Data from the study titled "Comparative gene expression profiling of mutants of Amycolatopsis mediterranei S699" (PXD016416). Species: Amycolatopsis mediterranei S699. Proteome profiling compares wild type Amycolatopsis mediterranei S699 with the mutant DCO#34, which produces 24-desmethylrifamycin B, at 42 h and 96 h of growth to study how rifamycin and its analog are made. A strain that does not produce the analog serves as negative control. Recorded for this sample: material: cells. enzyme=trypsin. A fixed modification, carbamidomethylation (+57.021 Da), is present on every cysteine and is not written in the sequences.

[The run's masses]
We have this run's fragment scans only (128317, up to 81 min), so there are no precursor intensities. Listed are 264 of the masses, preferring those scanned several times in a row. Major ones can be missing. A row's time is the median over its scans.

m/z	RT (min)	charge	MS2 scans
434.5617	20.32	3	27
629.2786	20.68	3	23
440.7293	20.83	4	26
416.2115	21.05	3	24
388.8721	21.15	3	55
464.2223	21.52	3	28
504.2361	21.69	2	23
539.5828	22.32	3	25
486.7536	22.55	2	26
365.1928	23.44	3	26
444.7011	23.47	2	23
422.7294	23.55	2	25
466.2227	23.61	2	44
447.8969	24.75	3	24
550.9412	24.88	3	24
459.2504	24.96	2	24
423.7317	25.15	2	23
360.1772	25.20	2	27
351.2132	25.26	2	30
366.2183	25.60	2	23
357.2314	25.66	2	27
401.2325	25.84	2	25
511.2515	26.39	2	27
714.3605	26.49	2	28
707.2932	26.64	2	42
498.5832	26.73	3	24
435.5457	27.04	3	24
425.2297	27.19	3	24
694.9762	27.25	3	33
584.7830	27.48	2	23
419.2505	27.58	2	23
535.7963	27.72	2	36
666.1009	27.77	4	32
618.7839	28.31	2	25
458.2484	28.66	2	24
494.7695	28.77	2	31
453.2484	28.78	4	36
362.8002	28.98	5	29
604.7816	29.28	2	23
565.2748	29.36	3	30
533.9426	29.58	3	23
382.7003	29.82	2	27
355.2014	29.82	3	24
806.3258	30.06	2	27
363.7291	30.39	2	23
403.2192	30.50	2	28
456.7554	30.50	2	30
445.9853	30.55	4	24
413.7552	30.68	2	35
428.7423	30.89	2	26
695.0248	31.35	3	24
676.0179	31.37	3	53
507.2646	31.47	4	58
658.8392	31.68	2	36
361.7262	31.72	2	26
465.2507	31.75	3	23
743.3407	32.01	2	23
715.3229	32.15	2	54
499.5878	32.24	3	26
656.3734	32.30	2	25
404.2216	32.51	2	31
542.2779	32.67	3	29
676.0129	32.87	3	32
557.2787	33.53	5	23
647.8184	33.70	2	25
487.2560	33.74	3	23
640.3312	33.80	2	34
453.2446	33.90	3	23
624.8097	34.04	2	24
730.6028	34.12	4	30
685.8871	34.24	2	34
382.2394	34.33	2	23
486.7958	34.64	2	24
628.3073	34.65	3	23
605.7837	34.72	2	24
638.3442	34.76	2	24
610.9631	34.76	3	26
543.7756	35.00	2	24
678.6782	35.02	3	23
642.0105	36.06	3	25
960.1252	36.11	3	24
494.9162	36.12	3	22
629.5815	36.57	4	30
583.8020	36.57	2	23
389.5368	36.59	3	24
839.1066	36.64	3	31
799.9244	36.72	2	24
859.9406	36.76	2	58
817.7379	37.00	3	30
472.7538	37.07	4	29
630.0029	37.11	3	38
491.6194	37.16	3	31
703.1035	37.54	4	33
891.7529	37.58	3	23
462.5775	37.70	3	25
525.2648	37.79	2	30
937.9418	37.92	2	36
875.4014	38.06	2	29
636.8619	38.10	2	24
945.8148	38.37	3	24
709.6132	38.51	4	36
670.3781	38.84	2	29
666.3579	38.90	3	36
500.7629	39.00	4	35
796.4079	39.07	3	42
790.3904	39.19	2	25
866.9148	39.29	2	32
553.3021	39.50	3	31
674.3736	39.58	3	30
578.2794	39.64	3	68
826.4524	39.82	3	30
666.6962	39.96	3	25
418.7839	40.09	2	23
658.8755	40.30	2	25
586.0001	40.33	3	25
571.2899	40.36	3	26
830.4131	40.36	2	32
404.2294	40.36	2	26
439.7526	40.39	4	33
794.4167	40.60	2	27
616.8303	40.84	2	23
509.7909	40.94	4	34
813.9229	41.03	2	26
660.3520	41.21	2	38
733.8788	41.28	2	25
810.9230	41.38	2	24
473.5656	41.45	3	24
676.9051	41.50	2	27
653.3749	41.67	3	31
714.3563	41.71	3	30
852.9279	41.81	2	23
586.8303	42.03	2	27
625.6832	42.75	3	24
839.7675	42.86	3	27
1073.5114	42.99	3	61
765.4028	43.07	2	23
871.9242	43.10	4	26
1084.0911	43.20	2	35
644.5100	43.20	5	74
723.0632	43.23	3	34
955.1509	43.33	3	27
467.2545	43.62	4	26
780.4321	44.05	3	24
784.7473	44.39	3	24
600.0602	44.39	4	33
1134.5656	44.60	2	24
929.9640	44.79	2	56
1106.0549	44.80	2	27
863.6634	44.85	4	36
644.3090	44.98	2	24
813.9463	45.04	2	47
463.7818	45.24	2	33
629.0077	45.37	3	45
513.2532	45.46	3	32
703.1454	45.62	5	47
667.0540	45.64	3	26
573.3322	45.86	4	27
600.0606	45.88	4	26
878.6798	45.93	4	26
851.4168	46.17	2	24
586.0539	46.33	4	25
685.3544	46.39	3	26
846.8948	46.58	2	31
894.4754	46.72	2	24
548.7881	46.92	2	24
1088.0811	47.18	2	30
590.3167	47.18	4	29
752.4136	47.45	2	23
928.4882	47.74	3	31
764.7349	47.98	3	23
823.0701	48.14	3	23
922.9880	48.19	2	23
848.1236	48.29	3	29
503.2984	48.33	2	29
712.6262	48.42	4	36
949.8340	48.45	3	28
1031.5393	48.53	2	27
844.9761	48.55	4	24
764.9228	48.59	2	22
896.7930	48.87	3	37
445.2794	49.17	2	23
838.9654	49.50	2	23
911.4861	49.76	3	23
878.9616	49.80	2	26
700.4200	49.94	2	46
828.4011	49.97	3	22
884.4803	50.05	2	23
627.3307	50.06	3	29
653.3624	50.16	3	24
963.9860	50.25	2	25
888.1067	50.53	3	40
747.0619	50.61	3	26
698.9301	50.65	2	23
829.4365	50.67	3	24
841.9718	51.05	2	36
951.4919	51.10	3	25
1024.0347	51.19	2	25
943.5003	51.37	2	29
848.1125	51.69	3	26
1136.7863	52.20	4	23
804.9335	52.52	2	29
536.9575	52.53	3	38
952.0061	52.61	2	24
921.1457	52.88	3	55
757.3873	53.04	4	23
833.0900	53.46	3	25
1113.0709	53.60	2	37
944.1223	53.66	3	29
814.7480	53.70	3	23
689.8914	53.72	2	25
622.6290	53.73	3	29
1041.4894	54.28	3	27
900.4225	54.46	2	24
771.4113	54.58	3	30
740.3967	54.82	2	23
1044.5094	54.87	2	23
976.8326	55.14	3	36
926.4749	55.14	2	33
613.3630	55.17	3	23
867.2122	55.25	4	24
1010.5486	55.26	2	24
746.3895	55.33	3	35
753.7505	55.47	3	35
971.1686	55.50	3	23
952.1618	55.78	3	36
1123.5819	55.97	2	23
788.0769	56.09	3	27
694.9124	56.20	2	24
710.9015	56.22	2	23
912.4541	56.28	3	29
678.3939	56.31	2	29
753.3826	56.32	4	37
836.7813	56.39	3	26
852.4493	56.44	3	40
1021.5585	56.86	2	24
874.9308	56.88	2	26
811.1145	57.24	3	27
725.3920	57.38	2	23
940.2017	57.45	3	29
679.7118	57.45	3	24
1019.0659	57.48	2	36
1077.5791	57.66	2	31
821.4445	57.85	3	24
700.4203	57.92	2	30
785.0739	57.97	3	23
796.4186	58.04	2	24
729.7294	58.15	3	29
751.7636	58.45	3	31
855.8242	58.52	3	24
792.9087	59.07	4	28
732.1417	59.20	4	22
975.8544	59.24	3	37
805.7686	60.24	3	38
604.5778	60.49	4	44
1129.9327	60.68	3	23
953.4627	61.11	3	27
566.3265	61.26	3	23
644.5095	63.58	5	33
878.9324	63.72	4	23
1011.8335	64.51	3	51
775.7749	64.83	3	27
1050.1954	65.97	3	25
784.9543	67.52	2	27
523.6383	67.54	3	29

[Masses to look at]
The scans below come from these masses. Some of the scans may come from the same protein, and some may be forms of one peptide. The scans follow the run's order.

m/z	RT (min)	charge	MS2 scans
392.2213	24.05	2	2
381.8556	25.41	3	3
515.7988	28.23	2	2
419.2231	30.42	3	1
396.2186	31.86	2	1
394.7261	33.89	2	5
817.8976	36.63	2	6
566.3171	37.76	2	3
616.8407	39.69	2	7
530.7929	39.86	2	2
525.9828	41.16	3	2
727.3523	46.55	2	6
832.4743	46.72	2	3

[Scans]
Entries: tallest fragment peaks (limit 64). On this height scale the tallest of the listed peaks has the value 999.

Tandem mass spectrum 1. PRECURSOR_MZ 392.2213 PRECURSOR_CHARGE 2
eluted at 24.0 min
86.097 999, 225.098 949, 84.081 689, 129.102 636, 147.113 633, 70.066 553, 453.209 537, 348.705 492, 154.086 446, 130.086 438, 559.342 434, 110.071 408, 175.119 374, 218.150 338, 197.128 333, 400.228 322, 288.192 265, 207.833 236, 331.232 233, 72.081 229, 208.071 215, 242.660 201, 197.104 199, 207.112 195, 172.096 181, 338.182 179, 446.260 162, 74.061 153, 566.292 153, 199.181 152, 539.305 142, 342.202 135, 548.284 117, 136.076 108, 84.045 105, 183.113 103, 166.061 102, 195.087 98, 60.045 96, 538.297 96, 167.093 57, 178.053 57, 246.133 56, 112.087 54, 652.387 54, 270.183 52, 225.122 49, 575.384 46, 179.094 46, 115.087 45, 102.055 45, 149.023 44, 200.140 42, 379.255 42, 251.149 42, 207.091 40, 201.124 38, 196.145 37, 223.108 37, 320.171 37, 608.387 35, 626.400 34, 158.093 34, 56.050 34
Peak labels:
y1 +K 147.11
y2 +A 218.15
y3 +I 331.23
y4 +D 446.26
y5 +L 559.34
y6 2+ +H 348.71
b2 +SH 225.10
b3 +L 338.18
b4 +D 453.21
b5 +I 566.29
y1-H2O 129.10
y1-NH3 130.09
y2-H2O 200.14
y2-NH3 201.12
b3-H2O 320.17
b5-H2O 548.28
a1 60.05
a2 197.10
a5 538.30
internal-HL 251.15
internal-LDI 342.20
K-NH3 immonium 84.08
L/I immonium 86.10
H immonium 110.07
Putative peptide: SHLDIAK - 0.99
Source protein: Dipeptide/oligopeptide/nickel ABC transporter ATPase (RAM_41225, A0A9R0P5P4)

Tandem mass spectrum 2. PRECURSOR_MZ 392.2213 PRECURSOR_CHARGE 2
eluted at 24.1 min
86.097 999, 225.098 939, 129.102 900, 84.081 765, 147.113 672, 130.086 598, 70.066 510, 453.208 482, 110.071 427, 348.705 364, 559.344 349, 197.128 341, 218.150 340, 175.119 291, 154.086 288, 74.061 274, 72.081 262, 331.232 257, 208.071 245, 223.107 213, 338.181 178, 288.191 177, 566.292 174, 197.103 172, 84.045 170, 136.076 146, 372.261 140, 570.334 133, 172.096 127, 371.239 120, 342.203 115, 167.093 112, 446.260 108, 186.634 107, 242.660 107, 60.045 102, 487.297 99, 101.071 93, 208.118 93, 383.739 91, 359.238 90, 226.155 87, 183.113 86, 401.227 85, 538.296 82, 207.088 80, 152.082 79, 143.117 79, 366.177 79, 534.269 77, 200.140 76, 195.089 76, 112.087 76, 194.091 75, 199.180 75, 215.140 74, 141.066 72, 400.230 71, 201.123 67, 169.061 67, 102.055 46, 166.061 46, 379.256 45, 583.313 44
The same precursor as scan 1 and at about the same time. The peaks in common include that scan's b4, b5, y1, y2, y3, y4, y5 and y6 2+.
Peak labels:
y1 +K 147.11
y2 +A 218.15
y3 +I 331.23
y4 +D 446.26
y5 +L 559.34
y6 2+ +H 348.71
b2 +SH 225.10
b3 +L 338.18
b4 +D 453.21
b5 +I 566.29
y1-H2O 129.10
y1-NH3 130.09
y2-H2O 200.14
y2-NH3 201.12
b2-H2O 207.09
a1 60.05
a2 197.10
a5 538.30
internal-LDI 342.20
internal-HLD 366.18
K-NH3 immonium 84.08
L/I immonium 86.10
H immonium 110.07
Putative peptide: SHLDIAK - 0.99
Source protein: Dipeptide/oligopeptide/nickel ABC transporter ATPase (RAM_41225, A0A9R0P5P4)

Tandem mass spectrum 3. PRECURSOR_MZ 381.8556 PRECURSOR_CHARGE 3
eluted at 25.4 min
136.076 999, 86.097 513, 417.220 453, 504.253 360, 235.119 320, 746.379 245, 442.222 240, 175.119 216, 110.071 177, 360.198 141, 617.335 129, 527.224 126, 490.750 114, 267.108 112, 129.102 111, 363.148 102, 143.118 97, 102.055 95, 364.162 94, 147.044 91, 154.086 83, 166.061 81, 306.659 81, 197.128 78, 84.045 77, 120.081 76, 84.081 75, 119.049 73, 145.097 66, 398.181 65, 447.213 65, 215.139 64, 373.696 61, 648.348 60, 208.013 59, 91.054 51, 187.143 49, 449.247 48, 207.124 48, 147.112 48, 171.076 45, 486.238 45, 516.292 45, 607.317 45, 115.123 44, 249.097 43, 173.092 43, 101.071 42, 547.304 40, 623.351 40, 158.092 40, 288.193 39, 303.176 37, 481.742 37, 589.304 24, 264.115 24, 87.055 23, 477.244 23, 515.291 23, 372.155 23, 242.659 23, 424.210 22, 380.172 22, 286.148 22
Peak labels:
y1 +R 175.12
y2 +Q 303.18
y3 +G 360.20
y4 +G 417.22
y5 +S 504.25
y6 +L 617.34
y7 +E 746.38
y7 2+ 373.70
y8 2+ +H 442.22
y9 2+ +P 490.75
b3 +YPH 398.18
b4 +E 527.22
b4 2+ 264.12
y1-NH3 158.09
y2-NH3 286.15
y5-H2O 486.24
y9-H2O 2+ 481.74
b3-H2O 380.17
internal-PH-CO 207.12
internal-PH 235.12
internal-HE-H2O 249.10
internal-HE 267.11
internal-PHE 364.16
internal-PHEL 477.24
E-H2O immonium 84.05
L/I immonium 86.10
Q immonium 101.07
E immonium 102.06
H immonium 110.07
Y immonium 136.08
Putative peptide: YPHELSGGQR - 0.99
Source protein: Dipeptide/oligopeptide/nickel ABC transporter ATPase (RAM_41225, A0A9R0P5P4)

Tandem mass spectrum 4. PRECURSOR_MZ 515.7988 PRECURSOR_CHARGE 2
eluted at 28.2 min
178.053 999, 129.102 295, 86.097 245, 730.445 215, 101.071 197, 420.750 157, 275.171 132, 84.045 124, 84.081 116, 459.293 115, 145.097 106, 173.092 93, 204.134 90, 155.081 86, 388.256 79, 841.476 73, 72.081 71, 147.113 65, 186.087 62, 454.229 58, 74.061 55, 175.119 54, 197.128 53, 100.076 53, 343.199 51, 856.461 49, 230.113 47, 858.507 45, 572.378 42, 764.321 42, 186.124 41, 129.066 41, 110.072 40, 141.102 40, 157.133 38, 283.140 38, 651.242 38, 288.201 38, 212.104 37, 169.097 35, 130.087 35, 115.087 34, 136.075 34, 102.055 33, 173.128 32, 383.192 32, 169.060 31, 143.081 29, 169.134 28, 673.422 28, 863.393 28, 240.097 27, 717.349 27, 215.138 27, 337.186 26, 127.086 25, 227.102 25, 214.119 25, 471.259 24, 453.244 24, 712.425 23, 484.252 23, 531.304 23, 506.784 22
Peak labels:
y1 +K 147.11
y2 +G 204.13
y3 +A 275.17
y4 +I 388.26
y5 +A 459.29
y6 +I 572.38
y7 +T 673.42
y8 +G 730.45
y9 +Q 858.51
b2 +AT 173.09
y1-H2O 129.10
y1-NH3 130.09
y2-H2O 186.12
y9-NH3 841.48
y9-H2O 2+ 420.75
b2-H2O 155.08
b3-H2O 283.14
a2 145.10
internal-GTIA 343.20
T immonium 74.06
Q-NH3 immonium 84.05
K-NH3 immonium 84.08
L/I immonium 86.10
Q immonium 101.07
Putative peptide: ATQGTIAIAGK - 0.99
Source protein: Dipeptide/oligopeptide/nickel ABC transporter ATPase (RAM_41225, A0A9R0P5P4)

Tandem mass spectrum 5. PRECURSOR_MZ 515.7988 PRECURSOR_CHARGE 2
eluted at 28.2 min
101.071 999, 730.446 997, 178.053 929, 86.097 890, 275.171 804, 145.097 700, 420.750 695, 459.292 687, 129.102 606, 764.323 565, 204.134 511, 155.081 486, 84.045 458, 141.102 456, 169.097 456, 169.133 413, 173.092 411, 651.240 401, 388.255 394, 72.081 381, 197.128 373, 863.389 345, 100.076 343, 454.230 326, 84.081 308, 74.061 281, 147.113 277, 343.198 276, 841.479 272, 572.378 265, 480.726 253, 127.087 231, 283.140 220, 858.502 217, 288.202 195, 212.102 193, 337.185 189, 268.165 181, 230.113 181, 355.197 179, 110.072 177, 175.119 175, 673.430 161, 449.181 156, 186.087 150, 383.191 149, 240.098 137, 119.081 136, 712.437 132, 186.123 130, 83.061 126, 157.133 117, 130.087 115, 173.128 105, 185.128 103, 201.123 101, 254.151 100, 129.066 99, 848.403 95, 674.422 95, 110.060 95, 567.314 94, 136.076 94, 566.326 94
Same precursor as scan 4 and at about the same time. The peaks in common include that scan's y2, y3, y4, y5, y6, y7, y8 and y9.
Peak labels:
y1 +K 147.11
y2 +G 204.13
y3 +A 275.17
y4 +I 388.26
y5 +A 459.29
y6 +I 572.38
y7 +T 673.43
y8 +G 730.45
y9 +Q 858.50
b2 +AT 173.09
y1-H2O 129.10
y1-NH3 130.09
y2-H2O 186.12
y8-H2O 712.44
y9-NH3 841.48
y9-H2O 2+ 420.75
b2-H2O 155.08
b3-H2O 283.14
a2 145.10
internal-AG 129.07
internal-IA-CO 157.13
internal-IA 185.13
internal-QG 186.09
internal-TQ-H2O 212.10
internal-TQ 230.11
internal-GTIA 343.20
T immonium 74.06
Q-NH3 immonium 84.05
K-NH3 immonium 84.08
L/I immonium 86.10
Q immonium 101.07
Putative peptide: ATQGTIAIAGK - 0.99
Source protein: Dipeptide/oligopeptide/nickel ABC transporter ATPase (RAM_41225, A0A9R0P5P4)

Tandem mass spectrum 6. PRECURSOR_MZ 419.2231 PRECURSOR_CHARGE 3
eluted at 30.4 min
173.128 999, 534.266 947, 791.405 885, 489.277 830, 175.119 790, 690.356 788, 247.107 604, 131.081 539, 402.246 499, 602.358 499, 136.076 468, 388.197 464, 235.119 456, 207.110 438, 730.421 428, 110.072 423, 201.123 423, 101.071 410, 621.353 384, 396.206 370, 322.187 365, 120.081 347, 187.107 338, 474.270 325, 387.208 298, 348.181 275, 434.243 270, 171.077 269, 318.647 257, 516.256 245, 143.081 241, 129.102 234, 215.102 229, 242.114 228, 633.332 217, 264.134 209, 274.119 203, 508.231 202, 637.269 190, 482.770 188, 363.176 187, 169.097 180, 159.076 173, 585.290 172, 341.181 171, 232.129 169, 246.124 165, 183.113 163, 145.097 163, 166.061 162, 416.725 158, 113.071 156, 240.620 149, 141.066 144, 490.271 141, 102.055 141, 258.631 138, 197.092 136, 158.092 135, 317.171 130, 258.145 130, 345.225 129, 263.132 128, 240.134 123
Peak labels:
y1 +R 175.12
y3 +GL 345.23
y4 +G 402.25
y5 +S 489.28
y6 +L 602.36
y7 +Q 730.42
y8 2+ +H 434.24
y9 2+ +P 482.77
y1-NH3 158.09
b2-H2O 274.12
b4-H2O 508.23
b5-NH3 637.27
b5-H2O 2+ 318.65
a1 101.07
a2 264.13
internal-LSG-H2O 240.13
internal-LSG 258.15
internal-PHQ 363.18
H immonium 110.07
Y immonium 136.08
Putative peptide: QYPHQLSGGLR - 0.99
Source protein: Dipeptide/oligopeptide/nickel ABC transporter ATPase (RAM_41225, A0A9R0P5P4)

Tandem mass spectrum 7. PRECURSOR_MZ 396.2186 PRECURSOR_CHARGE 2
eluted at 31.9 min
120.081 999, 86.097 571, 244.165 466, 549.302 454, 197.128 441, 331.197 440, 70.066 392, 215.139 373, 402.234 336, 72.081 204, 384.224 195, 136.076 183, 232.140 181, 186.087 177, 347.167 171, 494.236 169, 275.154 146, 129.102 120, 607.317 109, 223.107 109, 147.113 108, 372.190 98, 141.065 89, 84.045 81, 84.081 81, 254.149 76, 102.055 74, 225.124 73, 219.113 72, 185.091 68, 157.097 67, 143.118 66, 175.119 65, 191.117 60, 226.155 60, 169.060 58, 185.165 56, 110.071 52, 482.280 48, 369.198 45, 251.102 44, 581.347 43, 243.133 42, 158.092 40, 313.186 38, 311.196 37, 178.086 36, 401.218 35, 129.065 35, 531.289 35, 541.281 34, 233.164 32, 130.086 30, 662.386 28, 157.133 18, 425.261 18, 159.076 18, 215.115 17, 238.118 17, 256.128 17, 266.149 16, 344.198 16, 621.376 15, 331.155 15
Peak labels:
y1 +K 147.11
y2 +P 244.17
y3 +S 331.20
y4 +A 402.23
y5 +F 549.30
y5 2+ 275.15
y6 +L 662.39
b2 +EL 243.13
y1-H2O 129.10
y1-NH3 130.09
y2-H2O 226.16
y3-H2O 313.19
y4-H2O 384.22
y5-H2O 531.29
y5-H2O 2+ 266.15
b2-H2O 225.12
b3-H2O 372.19
a1 102.06
a2 215.14
internal-AS-H2O 141.07
internal-SP-CO 157.10
internal-AS 159.08
internal-SP 185.09
internal-FA-CO 191.12
internal-FA 219.11
internal-ASP-H2O 238.12
internal-ASP 256.13
P immonium 70.07
E-H2O immonium 84.05
K-NH3 immonium 84.08
L/I immonium 86.10
F immonium 120.08
Putative peptide: ELFASPK - 0.99
Source protein: Dipeptide/oligopeptide/nickel ABC transporter ATPase (RAM_41225, A0A9R0P5P4)

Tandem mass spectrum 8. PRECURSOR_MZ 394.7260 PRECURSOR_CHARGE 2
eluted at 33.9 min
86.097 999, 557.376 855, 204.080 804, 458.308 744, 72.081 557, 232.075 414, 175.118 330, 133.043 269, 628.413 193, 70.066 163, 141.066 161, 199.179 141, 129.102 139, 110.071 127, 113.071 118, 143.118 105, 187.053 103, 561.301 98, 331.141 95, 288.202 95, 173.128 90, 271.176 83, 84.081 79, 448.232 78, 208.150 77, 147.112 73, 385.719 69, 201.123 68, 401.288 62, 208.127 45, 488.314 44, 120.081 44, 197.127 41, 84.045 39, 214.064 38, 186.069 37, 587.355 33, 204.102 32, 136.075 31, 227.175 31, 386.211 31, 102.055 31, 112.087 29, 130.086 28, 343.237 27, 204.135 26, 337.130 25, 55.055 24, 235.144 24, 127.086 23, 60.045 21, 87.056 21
Peak labels:
y1 +R 175.12
y2 +L 288.20
y3 +L 401.29
y4 +G 458.31
y5 +V 557.38
y6 +A 628.41
b2 +CA 232.08
b3 +V 331.14
y2-NH3 271.18
b2-H2O 214.06
a1 133.04
a2 204.08
parent-H2O 2+ 385.72
parent-NH3 2+ 386.21
internal-LL-CO 199.18
internal-LL 227.18
V immonium 72.08
L/I immonium 86.10
R-NH3 immonium 112.09
Putative peptide: CAVGLLR - 0.99
Source protein: Dipeptide/oligopeptide/nickel ABC transporter ATPase (RAM_41225, A0A9R0P5P4)

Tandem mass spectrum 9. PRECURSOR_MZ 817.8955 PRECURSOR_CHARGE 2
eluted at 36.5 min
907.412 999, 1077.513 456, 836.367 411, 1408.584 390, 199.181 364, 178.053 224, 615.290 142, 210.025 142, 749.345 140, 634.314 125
Peak labels:
y6 634.31
y7 +D 749.35
y8 +S 836.37
y9 +A 907.41
y11 +GI 1077.51
b6 615.29
a2 199.18
Putative peptide: LLDDTGIASDSTEAAR - 0.90
Source protein: Dipeptide/oligopeptide/nickel ABC transporter ATPase (RAM_41225, A0A9R0P5P4)

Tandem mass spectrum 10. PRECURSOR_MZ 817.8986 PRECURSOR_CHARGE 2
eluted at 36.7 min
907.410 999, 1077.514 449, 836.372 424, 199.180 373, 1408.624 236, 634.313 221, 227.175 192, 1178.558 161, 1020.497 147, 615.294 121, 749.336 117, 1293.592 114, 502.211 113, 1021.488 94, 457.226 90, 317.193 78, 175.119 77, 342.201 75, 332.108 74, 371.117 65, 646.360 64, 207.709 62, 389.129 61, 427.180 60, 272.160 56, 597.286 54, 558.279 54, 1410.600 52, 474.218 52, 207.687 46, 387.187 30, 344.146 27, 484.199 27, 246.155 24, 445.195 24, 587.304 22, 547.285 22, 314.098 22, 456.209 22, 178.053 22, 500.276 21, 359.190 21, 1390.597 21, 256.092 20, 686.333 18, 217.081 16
Same precursor as scan 9 and at about the same time. The peaks in common include scan 9's b6, y6, y7, y8, y9 and y11.
Peak labels:
y1 +R 175.12
y2 +A 246.16
y3 +A 317.19
y5 +TE 547.29
y6 +S 634.31
y7 +D 749.34
y8 +S 836.37
y9 +A 907.41
y10 +I 1020.50
y11 +G 1077.51
y12 +T 1178.56
y13 +D 1293.59
y14 +D 1408.62
b2 +LL 227.18
b3 +D 342.20
b4 +D 457.23
b5 +T 558.28
b6 +G 615.29
y14-H2O 1390.60
b6-H2O 597.29
a2 199.18
a6 587.30
internal-DT 217.08
internal-TGI 272.16
internal-DDT-H2O 314.10
internal-DDT 332.11
internal-LDD 344.15
internal-DTGI 387.19
internal-DDTG 389.13
internal-LDDT 445.20
Putative peptide: LLDDTGIASDSTEAAR - 0.99
Source protein: Dipeptide/oligopeptide/nickel ABC transporter ATPase (RAM_41225, A0A9R0P5P4)

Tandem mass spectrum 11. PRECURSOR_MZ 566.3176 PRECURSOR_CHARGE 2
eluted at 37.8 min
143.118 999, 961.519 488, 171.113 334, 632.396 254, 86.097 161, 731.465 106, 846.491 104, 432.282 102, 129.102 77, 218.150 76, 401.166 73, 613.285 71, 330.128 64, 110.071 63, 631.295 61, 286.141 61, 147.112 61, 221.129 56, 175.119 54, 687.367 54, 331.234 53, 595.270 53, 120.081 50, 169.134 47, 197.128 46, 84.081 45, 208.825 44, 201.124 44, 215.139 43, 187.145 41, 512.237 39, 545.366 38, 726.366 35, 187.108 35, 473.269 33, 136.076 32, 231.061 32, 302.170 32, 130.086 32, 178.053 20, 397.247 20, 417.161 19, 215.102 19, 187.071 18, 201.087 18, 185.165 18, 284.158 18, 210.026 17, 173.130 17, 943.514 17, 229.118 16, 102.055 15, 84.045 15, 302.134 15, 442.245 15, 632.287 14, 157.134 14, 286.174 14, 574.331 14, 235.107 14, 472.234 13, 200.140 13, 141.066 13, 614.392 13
Peak labels:
y1 +K 147.11
y2 +A 218.15
y3 +I 331.23
y4 +T 432.28
y5 +L 545.37
y6 +S 632.40
y7 +V 731.47
y8 +D 846.49
y9 +D 961.52
b2 +AV 171.11
b3 +D 286.14
b4 +D 401.17
y1-H2O 129.10
y1-NH3 130.09
y2-H2O 200.14
y2-NH3 201.12
y6-H2O 614.39
y9-H2O 943.51
a2 143.12
internal-VS 187.11
internal-LT-CO 187.15
internal-LT-H2O 197.13
internal-VD 215.10
internal-LT 215.14
internal-DD 231.06
internal-SLT-H2O 284.16
internal-TIA 286.17
internal-DVS 302.13
internal-SLT 302.17
internal-VDD 330.13
internal-DDVS 417.16
K-NH3 immonium 84.08
L/I immonium 86.10
Putative peptide: AVDDVSLTIAK - 0.99
Source protein: Dipeptide/oligopeptide/nickel ABC transporter ATPase (RAM_41225, A0A9R0P5P4)

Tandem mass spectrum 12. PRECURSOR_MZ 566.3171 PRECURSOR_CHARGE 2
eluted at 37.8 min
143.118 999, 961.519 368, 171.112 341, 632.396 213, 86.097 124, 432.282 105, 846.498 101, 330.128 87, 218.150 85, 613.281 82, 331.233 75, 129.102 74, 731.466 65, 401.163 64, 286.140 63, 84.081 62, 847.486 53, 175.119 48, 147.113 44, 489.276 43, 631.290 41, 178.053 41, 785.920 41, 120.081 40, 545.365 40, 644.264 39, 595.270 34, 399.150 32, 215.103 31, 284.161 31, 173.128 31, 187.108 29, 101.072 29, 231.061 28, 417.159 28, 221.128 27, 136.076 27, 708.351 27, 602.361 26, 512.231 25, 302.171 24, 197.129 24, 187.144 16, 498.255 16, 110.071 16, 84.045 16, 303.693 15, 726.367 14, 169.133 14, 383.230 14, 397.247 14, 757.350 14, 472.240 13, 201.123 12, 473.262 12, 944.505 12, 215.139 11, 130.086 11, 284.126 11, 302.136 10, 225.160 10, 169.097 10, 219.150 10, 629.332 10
The same precursor as scan 11 and at about the same time. Shared peaks include scan 11's y2, y3, y4, y5, y6, y7, y8 and y9.
Peak labels:
y1 +K 147.11
y2 +A 218.15
y3 +I 331.23
y4 +T 432.28
y5 +L 545.37
y6 +S 632.40
y7 +V 731.47
y8 +D 846.50
y9 +D 961.52
b2 +AV 171.11
b3 +D 286.14
b4 +D 401.16
y1-H2O 129.10
y1-NH3 130.09
y2-NH3 201.12
a2 143.12
internal-VS-H2O 169.10
internal-VS 187.11
internal-LT-CO 187.14
internal-LT-H2O 197.13
internal-VD 215.10
internal-LT 215.14
internal-DD 231.06
internal-DVS-H2O 284.13
internal-SLT-H2O 284.16
internal-DVS 302.14
internal-SLT 302.17
internal-VDD 330.13
internal-DDVS 417.16
K-NH3 immonium 84.08
L/I immonium 86.10
Putative peptide: AVDDVSLTIAK - 0.99
Source protein: Dipeptide/oligopeptide/nickel ABC transporter ATPase (RAM_41225, A0A9R0P5P4)
Probable co-eluting peptide: VYDHEIPGGQLSNLR/3 at m/z 566.62, with y1 175.12, y4 489.28, y5 602.36, b5 644.26, b6 757.35

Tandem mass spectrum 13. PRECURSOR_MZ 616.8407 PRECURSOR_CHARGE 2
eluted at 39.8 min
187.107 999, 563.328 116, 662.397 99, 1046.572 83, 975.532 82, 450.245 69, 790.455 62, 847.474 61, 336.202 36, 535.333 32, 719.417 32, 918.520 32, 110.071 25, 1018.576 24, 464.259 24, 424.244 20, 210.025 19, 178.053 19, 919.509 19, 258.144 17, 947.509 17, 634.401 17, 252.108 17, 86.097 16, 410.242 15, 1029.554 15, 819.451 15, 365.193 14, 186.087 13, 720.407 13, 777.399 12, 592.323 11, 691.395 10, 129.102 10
Peak labels:
y2 +PA 187.11
y3 +A 258.14
b3 +VVH 336.20
b4 +N 450.25
b5 +L 563.33
b6 +V 662.40
b7 +G 719.42
b8 +A 790.46
b9 +G 847.47
b9 2+ 424.24
b10 +A 918.52
b11 +G 975.53
b12 +A 1046.57
b12-NH3 1029.55
a5 535.33
a6 634.40
a12 1018.58
internal-GAG 186.09
internal-HN 252.11
internal-HNL 365.19
internal-VHNL 464.26
L/I immonium 86.10
H immonium 110.07
Putative peptide: VVHNLVGAGAGAPA - 0.99
Source protein: Antibiotic biosynthesis monooxygenase (RAM_27675, A0A9R0P0G7)

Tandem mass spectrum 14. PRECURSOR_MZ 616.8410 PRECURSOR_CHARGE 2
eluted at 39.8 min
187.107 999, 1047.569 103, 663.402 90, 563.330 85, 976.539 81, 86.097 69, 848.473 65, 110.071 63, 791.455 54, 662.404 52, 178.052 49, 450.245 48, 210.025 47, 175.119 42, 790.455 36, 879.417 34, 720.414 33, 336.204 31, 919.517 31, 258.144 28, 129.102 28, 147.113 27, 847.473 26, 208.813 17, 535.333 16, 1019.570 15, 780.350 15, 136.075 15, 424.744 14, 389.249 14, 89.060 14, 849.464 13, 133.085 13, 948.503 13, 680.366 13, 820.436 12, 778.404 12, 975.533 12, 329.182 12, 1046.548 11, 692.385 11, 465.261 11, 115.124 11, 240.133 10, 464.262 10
The same precursor as scan 13 and at about the same time. Recurring here: that scan's b4, b5, b6, b8, b9, b11, y2 and y3.
Peak labels:
y2 +PA 187.11
y3 +A 258.14
b3 +VVH 336.20
b4 +N 450.25
b5 +L 563.33
b6 +V 662.40
b8 +GA 790.46
b9 +G 847.47
b11 +AG 975.53
y3-H2O 240.13
a5 535.33
internal-VHNL 464.26
L/I immonium 86.10
H immonium 110.07
Putative peptide: VVHNLVGAGAGAPA - 0.99
Source protein: Antibiotic biosynthesis monooxygenase (RAM_27675, A0A9R0P0G7)

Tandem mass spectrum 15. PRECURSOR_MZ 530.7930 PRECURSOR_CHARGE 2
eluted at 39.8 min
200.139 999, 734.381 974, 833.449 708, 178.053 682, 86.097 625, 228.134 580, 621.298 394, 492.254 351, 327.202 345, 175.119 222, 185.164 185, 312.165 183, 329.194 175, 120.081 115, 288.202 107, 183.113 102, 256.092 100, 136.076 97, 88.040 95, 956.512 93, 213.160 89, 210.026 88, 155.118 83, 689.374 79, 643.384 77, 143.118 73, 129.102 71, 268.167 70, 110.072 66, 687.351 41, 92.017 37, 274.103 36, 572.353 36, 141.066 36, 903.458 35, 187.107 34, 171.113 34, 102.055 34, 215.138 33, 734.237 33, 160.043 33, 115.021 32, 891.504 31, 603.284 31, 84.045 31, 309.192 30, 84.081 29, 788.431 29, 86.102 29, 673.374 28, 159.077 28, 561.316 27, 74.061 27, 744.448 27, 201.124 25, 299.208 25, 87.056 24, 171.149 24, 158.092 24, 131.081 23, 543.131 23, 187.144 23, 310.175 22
Peak labels:
y1 +R 175.12
y3 +PG 329.19
y4 +Y 492.25
y5 +E 621.30
y6 +L 734.38
y7 +V 833.45
b2 +NL 228.13
b3 +V 327.20
y1-NH3 158.09
y3-NH3 312.17
y5-H2O 603.28
b3-H2O 309.19
b3-NH3 310.18
a1 87.06
a2 200.14
a3 299.21
internal-LV-CO 185.16
internal-LV 213.16
E-H2O immonium 84.05
L/I immonium 86.10
E immonium 102.06
Y immonium 136.08
Putative peptide: NLVLEYPGR - 0.99
Source protein: Dipeptide/oligopeptide/nickel ABC transporter ATPase (RAM_41225, A0A9R0P5P4)

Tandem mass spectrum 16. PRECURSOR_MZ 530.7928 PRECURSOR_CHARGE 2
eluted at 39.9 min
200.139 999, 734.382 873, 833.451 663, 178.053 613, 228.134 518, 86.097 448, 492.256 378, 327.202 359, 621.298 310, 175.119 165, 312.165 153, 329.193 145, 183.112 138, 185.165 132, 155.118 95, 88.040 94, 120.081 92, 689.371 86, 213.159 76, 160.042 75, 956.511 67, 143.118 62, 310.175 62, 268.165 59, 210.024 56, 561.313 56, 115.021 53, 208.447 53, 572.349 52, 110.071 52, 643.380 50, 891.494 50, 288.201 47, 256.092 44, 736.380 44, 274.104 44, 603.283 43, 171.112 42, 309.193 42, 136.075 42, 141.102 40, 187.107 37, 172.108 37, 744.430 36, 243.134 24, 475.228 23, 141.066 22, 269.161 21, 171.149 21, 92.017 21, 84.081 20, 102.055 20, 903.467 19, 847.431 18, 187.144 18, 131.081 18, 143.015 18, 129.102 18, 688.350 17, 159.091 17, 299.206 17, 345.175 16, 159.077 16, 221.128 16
The same precursor as scan 15 and at about the same time. The peaks in common include scan 15's b2, b3, y1, y3, y4, y5, y6 and y7.
Peak labels:
y1 +R 175.12
y3 +PG 329.19
y4 +Y 492.26
y5 +E 621.30
y6 +L 734.38
y7 +V 833.45
b2 +NL 228.13
b3 +V 327.20
y3-NH3 312.17
y4-NH3 475.23
y5-H2O 603.28
b3-H2O 309.19
b3-NH3 310.18
a2 200.14
a3 299.21
internal-LV-CO 185.17
internal-LV 213.16
internal-LE 243.13
L/I immonium 86.10
E immonium 102.06
Y immonium 136.08
Putative peptide: NLVLEYPGR - 0.99
Source protein: Dipeptide/oligopeptide/nickel ABC transporter ATPase (RAM_41225, A0A9R0P5P4)

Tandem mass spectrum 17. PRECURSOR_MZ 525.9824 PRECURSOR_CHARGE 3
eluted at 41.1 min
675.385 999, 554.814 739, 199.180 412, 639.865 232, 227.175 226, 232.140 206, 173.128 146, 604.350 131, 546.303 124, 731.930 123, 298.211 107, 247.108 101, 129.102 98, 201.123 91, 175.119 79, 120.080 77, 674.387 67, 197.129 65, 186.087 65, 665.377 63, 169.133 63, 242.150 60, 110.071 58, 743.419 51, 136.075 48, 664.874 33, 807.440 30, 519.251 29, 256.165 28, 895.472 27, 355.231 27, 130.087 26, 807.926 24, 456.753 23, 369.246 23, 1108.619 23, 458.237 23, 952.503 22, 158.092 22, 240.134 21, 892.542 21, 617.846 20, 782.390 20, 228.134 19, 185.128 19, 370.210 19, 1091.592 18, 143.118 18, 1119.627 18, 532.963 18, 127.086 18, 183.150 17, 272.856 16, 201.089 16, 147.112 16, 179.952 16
Peak labels:
y1 +R 175.12
y2 +G 232.14
y4 +PE 458.24
y8 2+ 456.75
y10 +PV 1108.62
y10 2+ 554.81
y11 2+ +V 604.35
y12 2+ +A 639.87
y13 2+ +A 675.39
y14 2+ +L 731.93
b2 +LL 227.18
b3 +A 298.21
b4 +A 369.25
y1-NH3 158.09
y7-NH3 782.39
y8-NH3 895.47
y10-NH3 1091.59
y10-NH3 2+ 546.30
a2 199.18
internal-VP-CO 169.13
internal-LA 185.13
internal-GQ 186.09
internal-VP 197.13
internal-AAV 242.15
internal-LAA 256.17
internal-LAAV 355.23
Putative peptide: LLAAVPVLGQRPEGR - 0.99
Source protein: Dipeptide/oligopeptide/nickel ABC transporter ATPase (RAM_41225, A0A9R0P5P4)

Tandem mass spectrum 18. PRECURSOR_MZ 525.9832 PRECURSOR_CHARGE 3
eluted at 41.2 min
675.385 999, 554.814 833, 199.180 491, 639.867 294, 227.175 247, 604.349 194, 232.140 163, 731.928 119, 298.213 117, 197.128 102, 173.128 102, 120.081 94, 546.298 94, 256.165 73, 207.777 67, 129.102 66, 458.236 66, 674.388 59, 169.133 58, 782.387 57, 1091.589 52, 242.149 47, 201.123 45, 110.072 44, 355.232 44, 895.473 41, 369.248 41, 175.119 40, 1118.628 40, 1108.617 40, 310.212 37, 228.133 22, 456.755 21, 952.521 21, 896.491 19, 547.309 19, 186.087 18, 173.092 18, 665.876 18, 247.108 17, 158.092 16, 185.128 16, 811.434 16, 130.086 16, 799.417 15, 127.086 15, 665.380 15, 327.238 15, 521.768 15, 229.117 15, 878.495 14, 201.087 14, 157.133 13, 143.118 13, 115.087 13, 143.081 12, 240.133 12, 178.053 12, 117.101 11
Same precursor as scan 17 and at about the same time. The peaks in common include scan 17's y4, y8 2+, y10, y10 2+, y11 2+, y12 2+, y13 2+ and y14 2+.
Peak labels:
y1 +R 175.12
y2 +G 232.14
y4 +PE 458.24
y7 +GQR 799.42
y8 2+ +L 456.76
y10 +PV 1108.62
y10 2+ 554.81
y11 2+ +V 604.35
y12 2+ +A 639.87
y13 2+ +A 675.39
y14 2+ +L 731.93
b2 +LL 227.18
b3 +A 298.21
b4 +A 369.25
y1-NH3 158.09
y7-NH3 782.39
y8-NH3 895.47
y10-NH3 1091.59
y10-NH3 2+ 546.30
a2 199.18
internal-AA-CO 115.09
internal-AA 143.08
internal-LA-CO 157.13
internal-VP-CO 169.13
internal-LA 185.13
internal-GQ 186.09
internal-VP 197.13
internal-AAV 242.15
internal-LAA 256.17
internal-PVL 310.21
internal-LAAV 355.23
Putative peptide: LLAAVPVLGQRPEGR - 0.99
Source protein: Dipeptide/oligopeptide/nickel ABC transporter ATPase (RAM_41225, A0A9R0P5P4)

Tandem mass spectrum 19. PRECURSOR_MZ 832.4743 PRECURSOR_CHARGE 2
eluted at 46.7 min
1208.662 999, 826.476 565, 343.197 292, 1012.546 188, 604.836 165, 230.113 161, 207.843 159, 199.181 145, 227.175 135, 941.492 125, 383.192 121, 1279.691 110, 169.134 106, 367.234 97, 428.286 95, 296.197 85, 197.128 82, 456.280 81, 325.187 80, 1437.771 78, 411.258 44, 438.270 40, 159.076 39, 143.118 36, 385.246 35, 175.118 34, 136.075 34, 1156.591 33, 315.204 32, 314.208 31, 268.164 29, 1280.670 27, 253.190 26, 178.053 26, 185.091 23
Peak labels:
y1 +R 175.12
y7 826.48
y8 +D 941.49
y9 +A 1012.55
y11 +PV 1208.66
y11 2+ 604.84
y12 +A 1279.69
y14 +SA 1437.77
b2 +LL 227.18
b3 +S 314.21
b4 +A 385.25
b5 +A 456.28
b3-H2O 296.20
b4-H2O 367.23
b5-H2O 438.27
a2 199.18
a5 428.29
internal-SA 159.08
internal-PV-CO 169.13
internal-PV 197.13
internal-SAA 230.11
internal-APV 268.16
internal-LSAA 343.20
internal-PVAD 383.19
Putative peptide: LLSAAPVADPILQAER - 0.99
Source protein: Dipeptide/oligopeptide/nickel ABC transporter ATPase (RAM_41225, A0A9R0P5P4)

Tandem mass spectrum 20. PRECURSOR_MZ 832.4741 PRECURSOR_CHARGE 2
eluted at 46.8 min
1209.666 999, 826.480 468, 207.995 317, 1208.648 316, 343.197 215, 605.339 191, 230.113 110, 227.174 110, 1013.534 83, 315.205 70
Same precursor as scan 19 and at about the same time. Recurring here: scan 19's b2, y7 and y11.
Peak labels:
y7 826.48
y11 1208.65
b2 +LL 227.17
internal-SAA 230.11
internal-LSAA 343.20
Putative peptide: LLSAAPVADPILQAER - 0.60; or something else - 0.40
Source protein: Dipeptide/oligopeptide/nickel ABC transporter ATPase (RAM_41225, A0A9R0P5P4), if the peptide is right

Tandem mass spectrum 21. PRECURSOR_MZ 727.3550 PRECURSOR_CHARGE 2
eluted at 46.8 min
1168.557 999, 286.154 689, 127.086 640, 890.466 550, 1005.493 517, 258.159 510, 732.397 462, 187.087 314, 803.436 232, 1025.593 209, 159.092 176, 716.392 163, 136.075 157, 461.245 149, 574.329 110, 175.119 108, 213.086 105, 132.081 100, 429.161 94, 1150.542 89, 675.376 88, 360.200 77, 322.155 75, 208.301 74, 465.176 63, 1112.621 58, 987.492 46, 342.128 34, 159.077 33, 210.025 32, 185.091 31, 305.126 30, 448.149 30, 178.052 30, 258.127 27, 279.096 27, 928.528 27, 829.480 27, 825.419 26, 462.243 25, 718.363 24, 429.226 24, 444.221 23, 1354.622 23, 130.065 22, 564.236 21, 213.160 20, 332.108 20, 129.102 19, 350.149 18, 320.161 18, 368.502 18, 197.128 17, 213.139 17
Peak labels:
y1 +R 175.12
y3 +GQ 360.20
y4 +T 461.25
y5 +I 574.33
y6 +T 675.38
y7 +G 732.40
y8 +A 803.44
y9 +S 890.47
y10 +D 1005.49
y11 +Y 1168.56
b2 +VW 286.15
y4-NH3 444.22
y10-H2O 987.49
y11-H2O 1150.54
a2 258.16
internal-SA 159.08
internal-YD 279.10
internal-WY-CO 322.16
internal-WY 350.15
internal-WYD 465.18
Y immonium 136.08
W immonium 159.09
Putative peptide: VWYDSAGTITGQR - 0.99
Source protein: Antibiotic biosynthesis monooxygenase (RAM_27675, A0A9R0P0G7)

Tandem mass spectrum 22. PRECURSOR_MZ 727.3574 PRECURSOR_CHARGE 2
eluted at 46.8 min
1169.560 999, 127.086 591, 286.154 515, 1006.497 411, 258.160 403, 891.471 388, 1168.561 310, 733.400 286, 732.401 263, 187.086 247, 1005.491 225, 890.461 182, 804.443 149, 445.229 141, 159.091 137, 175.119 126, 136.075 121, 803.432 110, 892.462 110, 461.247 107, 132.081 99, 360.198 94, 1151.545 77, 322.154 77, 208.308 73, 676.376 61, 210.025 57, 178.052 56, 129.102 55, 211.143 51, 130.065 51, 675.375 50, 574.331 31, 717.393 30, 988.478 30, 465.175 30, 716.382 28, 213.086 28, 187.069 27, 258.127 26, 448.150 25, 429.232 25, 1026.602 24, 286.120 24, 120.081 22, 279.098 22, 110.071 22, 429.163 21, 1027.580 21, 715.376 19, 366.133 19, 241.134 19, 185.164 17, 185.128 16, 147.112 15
Same precursor as scan 21 and at about the same time. Recurring here: that scan's y4, y5, y6, y7, y8, y9, y10 and y11.
Peak labels:
y1 +R 175.12
y3 +GQ 360.20
y4 +T 461.25
y5 +I 574.33
y6 +T 675.38
y7 +G 732.40
y8 +A 803.43
y9 +S 890.46
y10 +D 1005.49
y11 +Y 1168.56
b2 +VW 286.15
b11 1151.55
y7-NH3 715.38
y10-NH3 988.48
a2 258.16
internal-WYD 465.18
Y immonium 136.08
W immonium 159.09
Putative peptide: VWYDSAGTITGQR - 0.99
Source protein: Antibiotic biosynthesis monooxygenase (RAM_27675, A0A9R0P0G7)

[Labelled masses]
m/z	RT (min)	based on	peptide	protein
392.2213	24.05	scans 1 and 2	SHLDIAK	Dipeptide/oligopeptide/nickel ABC transporter ATPase (A0A9R0P5P4)
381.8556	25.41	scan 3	YPHELSGGQR	Dipeptide/oligopeptide/nickel ABC transporter ATPase (A0A9R0P5P4)
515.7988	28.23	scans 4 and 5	ATQGTIAIAGK	Dipeptide/oligopeptide/nickel ABC transporter ATPase (A0A9R0P5P4)
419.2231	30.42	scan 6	QYPHQLSGGLR	Dipeptide/oligopeptide/nickel ABC transporter ATPase (A0A9R0P5P4)
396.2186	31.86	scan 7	ELFASPK	Dipeptide/oligopeptide/nickel ABC transporter ATPase (A0A9R0P5P4)
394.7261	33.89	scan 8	CAVGLLR	Dipeptide/oligopeptide/nickel ABC transporter ATPase (A0A9R0P5P4)
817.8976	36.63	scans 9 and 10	LLDDTGIASDSTEAAR	Dipeptide/oligopeptide/nickel ABC transporter ATPase (A0A9R0P5P4)
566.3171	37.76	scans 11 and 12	AVDDVSLTIAK	Dipeptide/oligopeptide/nickel ABC transporter ATPase (A0A9R0P5P4)
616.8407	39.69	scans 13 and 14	VVHNLVGAGAGAPA	Antibiotic biosynthesis monooxygenase (A0A9R0P0G7)
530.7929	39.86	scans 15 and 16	NLVLEYPGR	Dipeptide/oligopeptide/nickel ABC transporter ATPase (A0A9R0P5P4)
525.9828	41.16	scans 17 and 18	LLAAVPVLGQRPEGR	Dipeptide/oligopeptide/nickel ABC transporter ATPase (A0A9R0P5P4)
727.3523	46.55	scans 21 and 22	VWYDSAGTITGQR	Antibiotic biosynthesis monooxygenase (A0A9R0P0G7)
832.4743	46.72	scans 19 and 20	LLSAAPVADPILQAER	Dipeptide/oligopeptide/nickel ABC transporter ATPase (A0A9R0P5P4)

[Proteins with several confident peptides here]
- Scans 1, 2, 3, 4, 5, 6, 7, 8, 9, 10, 11, 12, 15, 16, 17, 18 and 19: 11 peptides of Dipeptide/oligopeptide/nickel ABC transporter ATPase (RAM_41225, A0A9R0P5P4). These scans cover residues 131-137, 162-172, 253-259, 266-280, 282-297, 324-332, 340-350, 370-387, 461-470 and 564-579 of its 593 residues. Scan 20 may belong here too.
- Scans 13, 14, 21 and 22: 2 peptides of Antibiotic biosynthesis monooxygenase (RAM_27675, A0A9R0P0G7). These scans cover residues 26-38 and 97-110 of its 110 residues.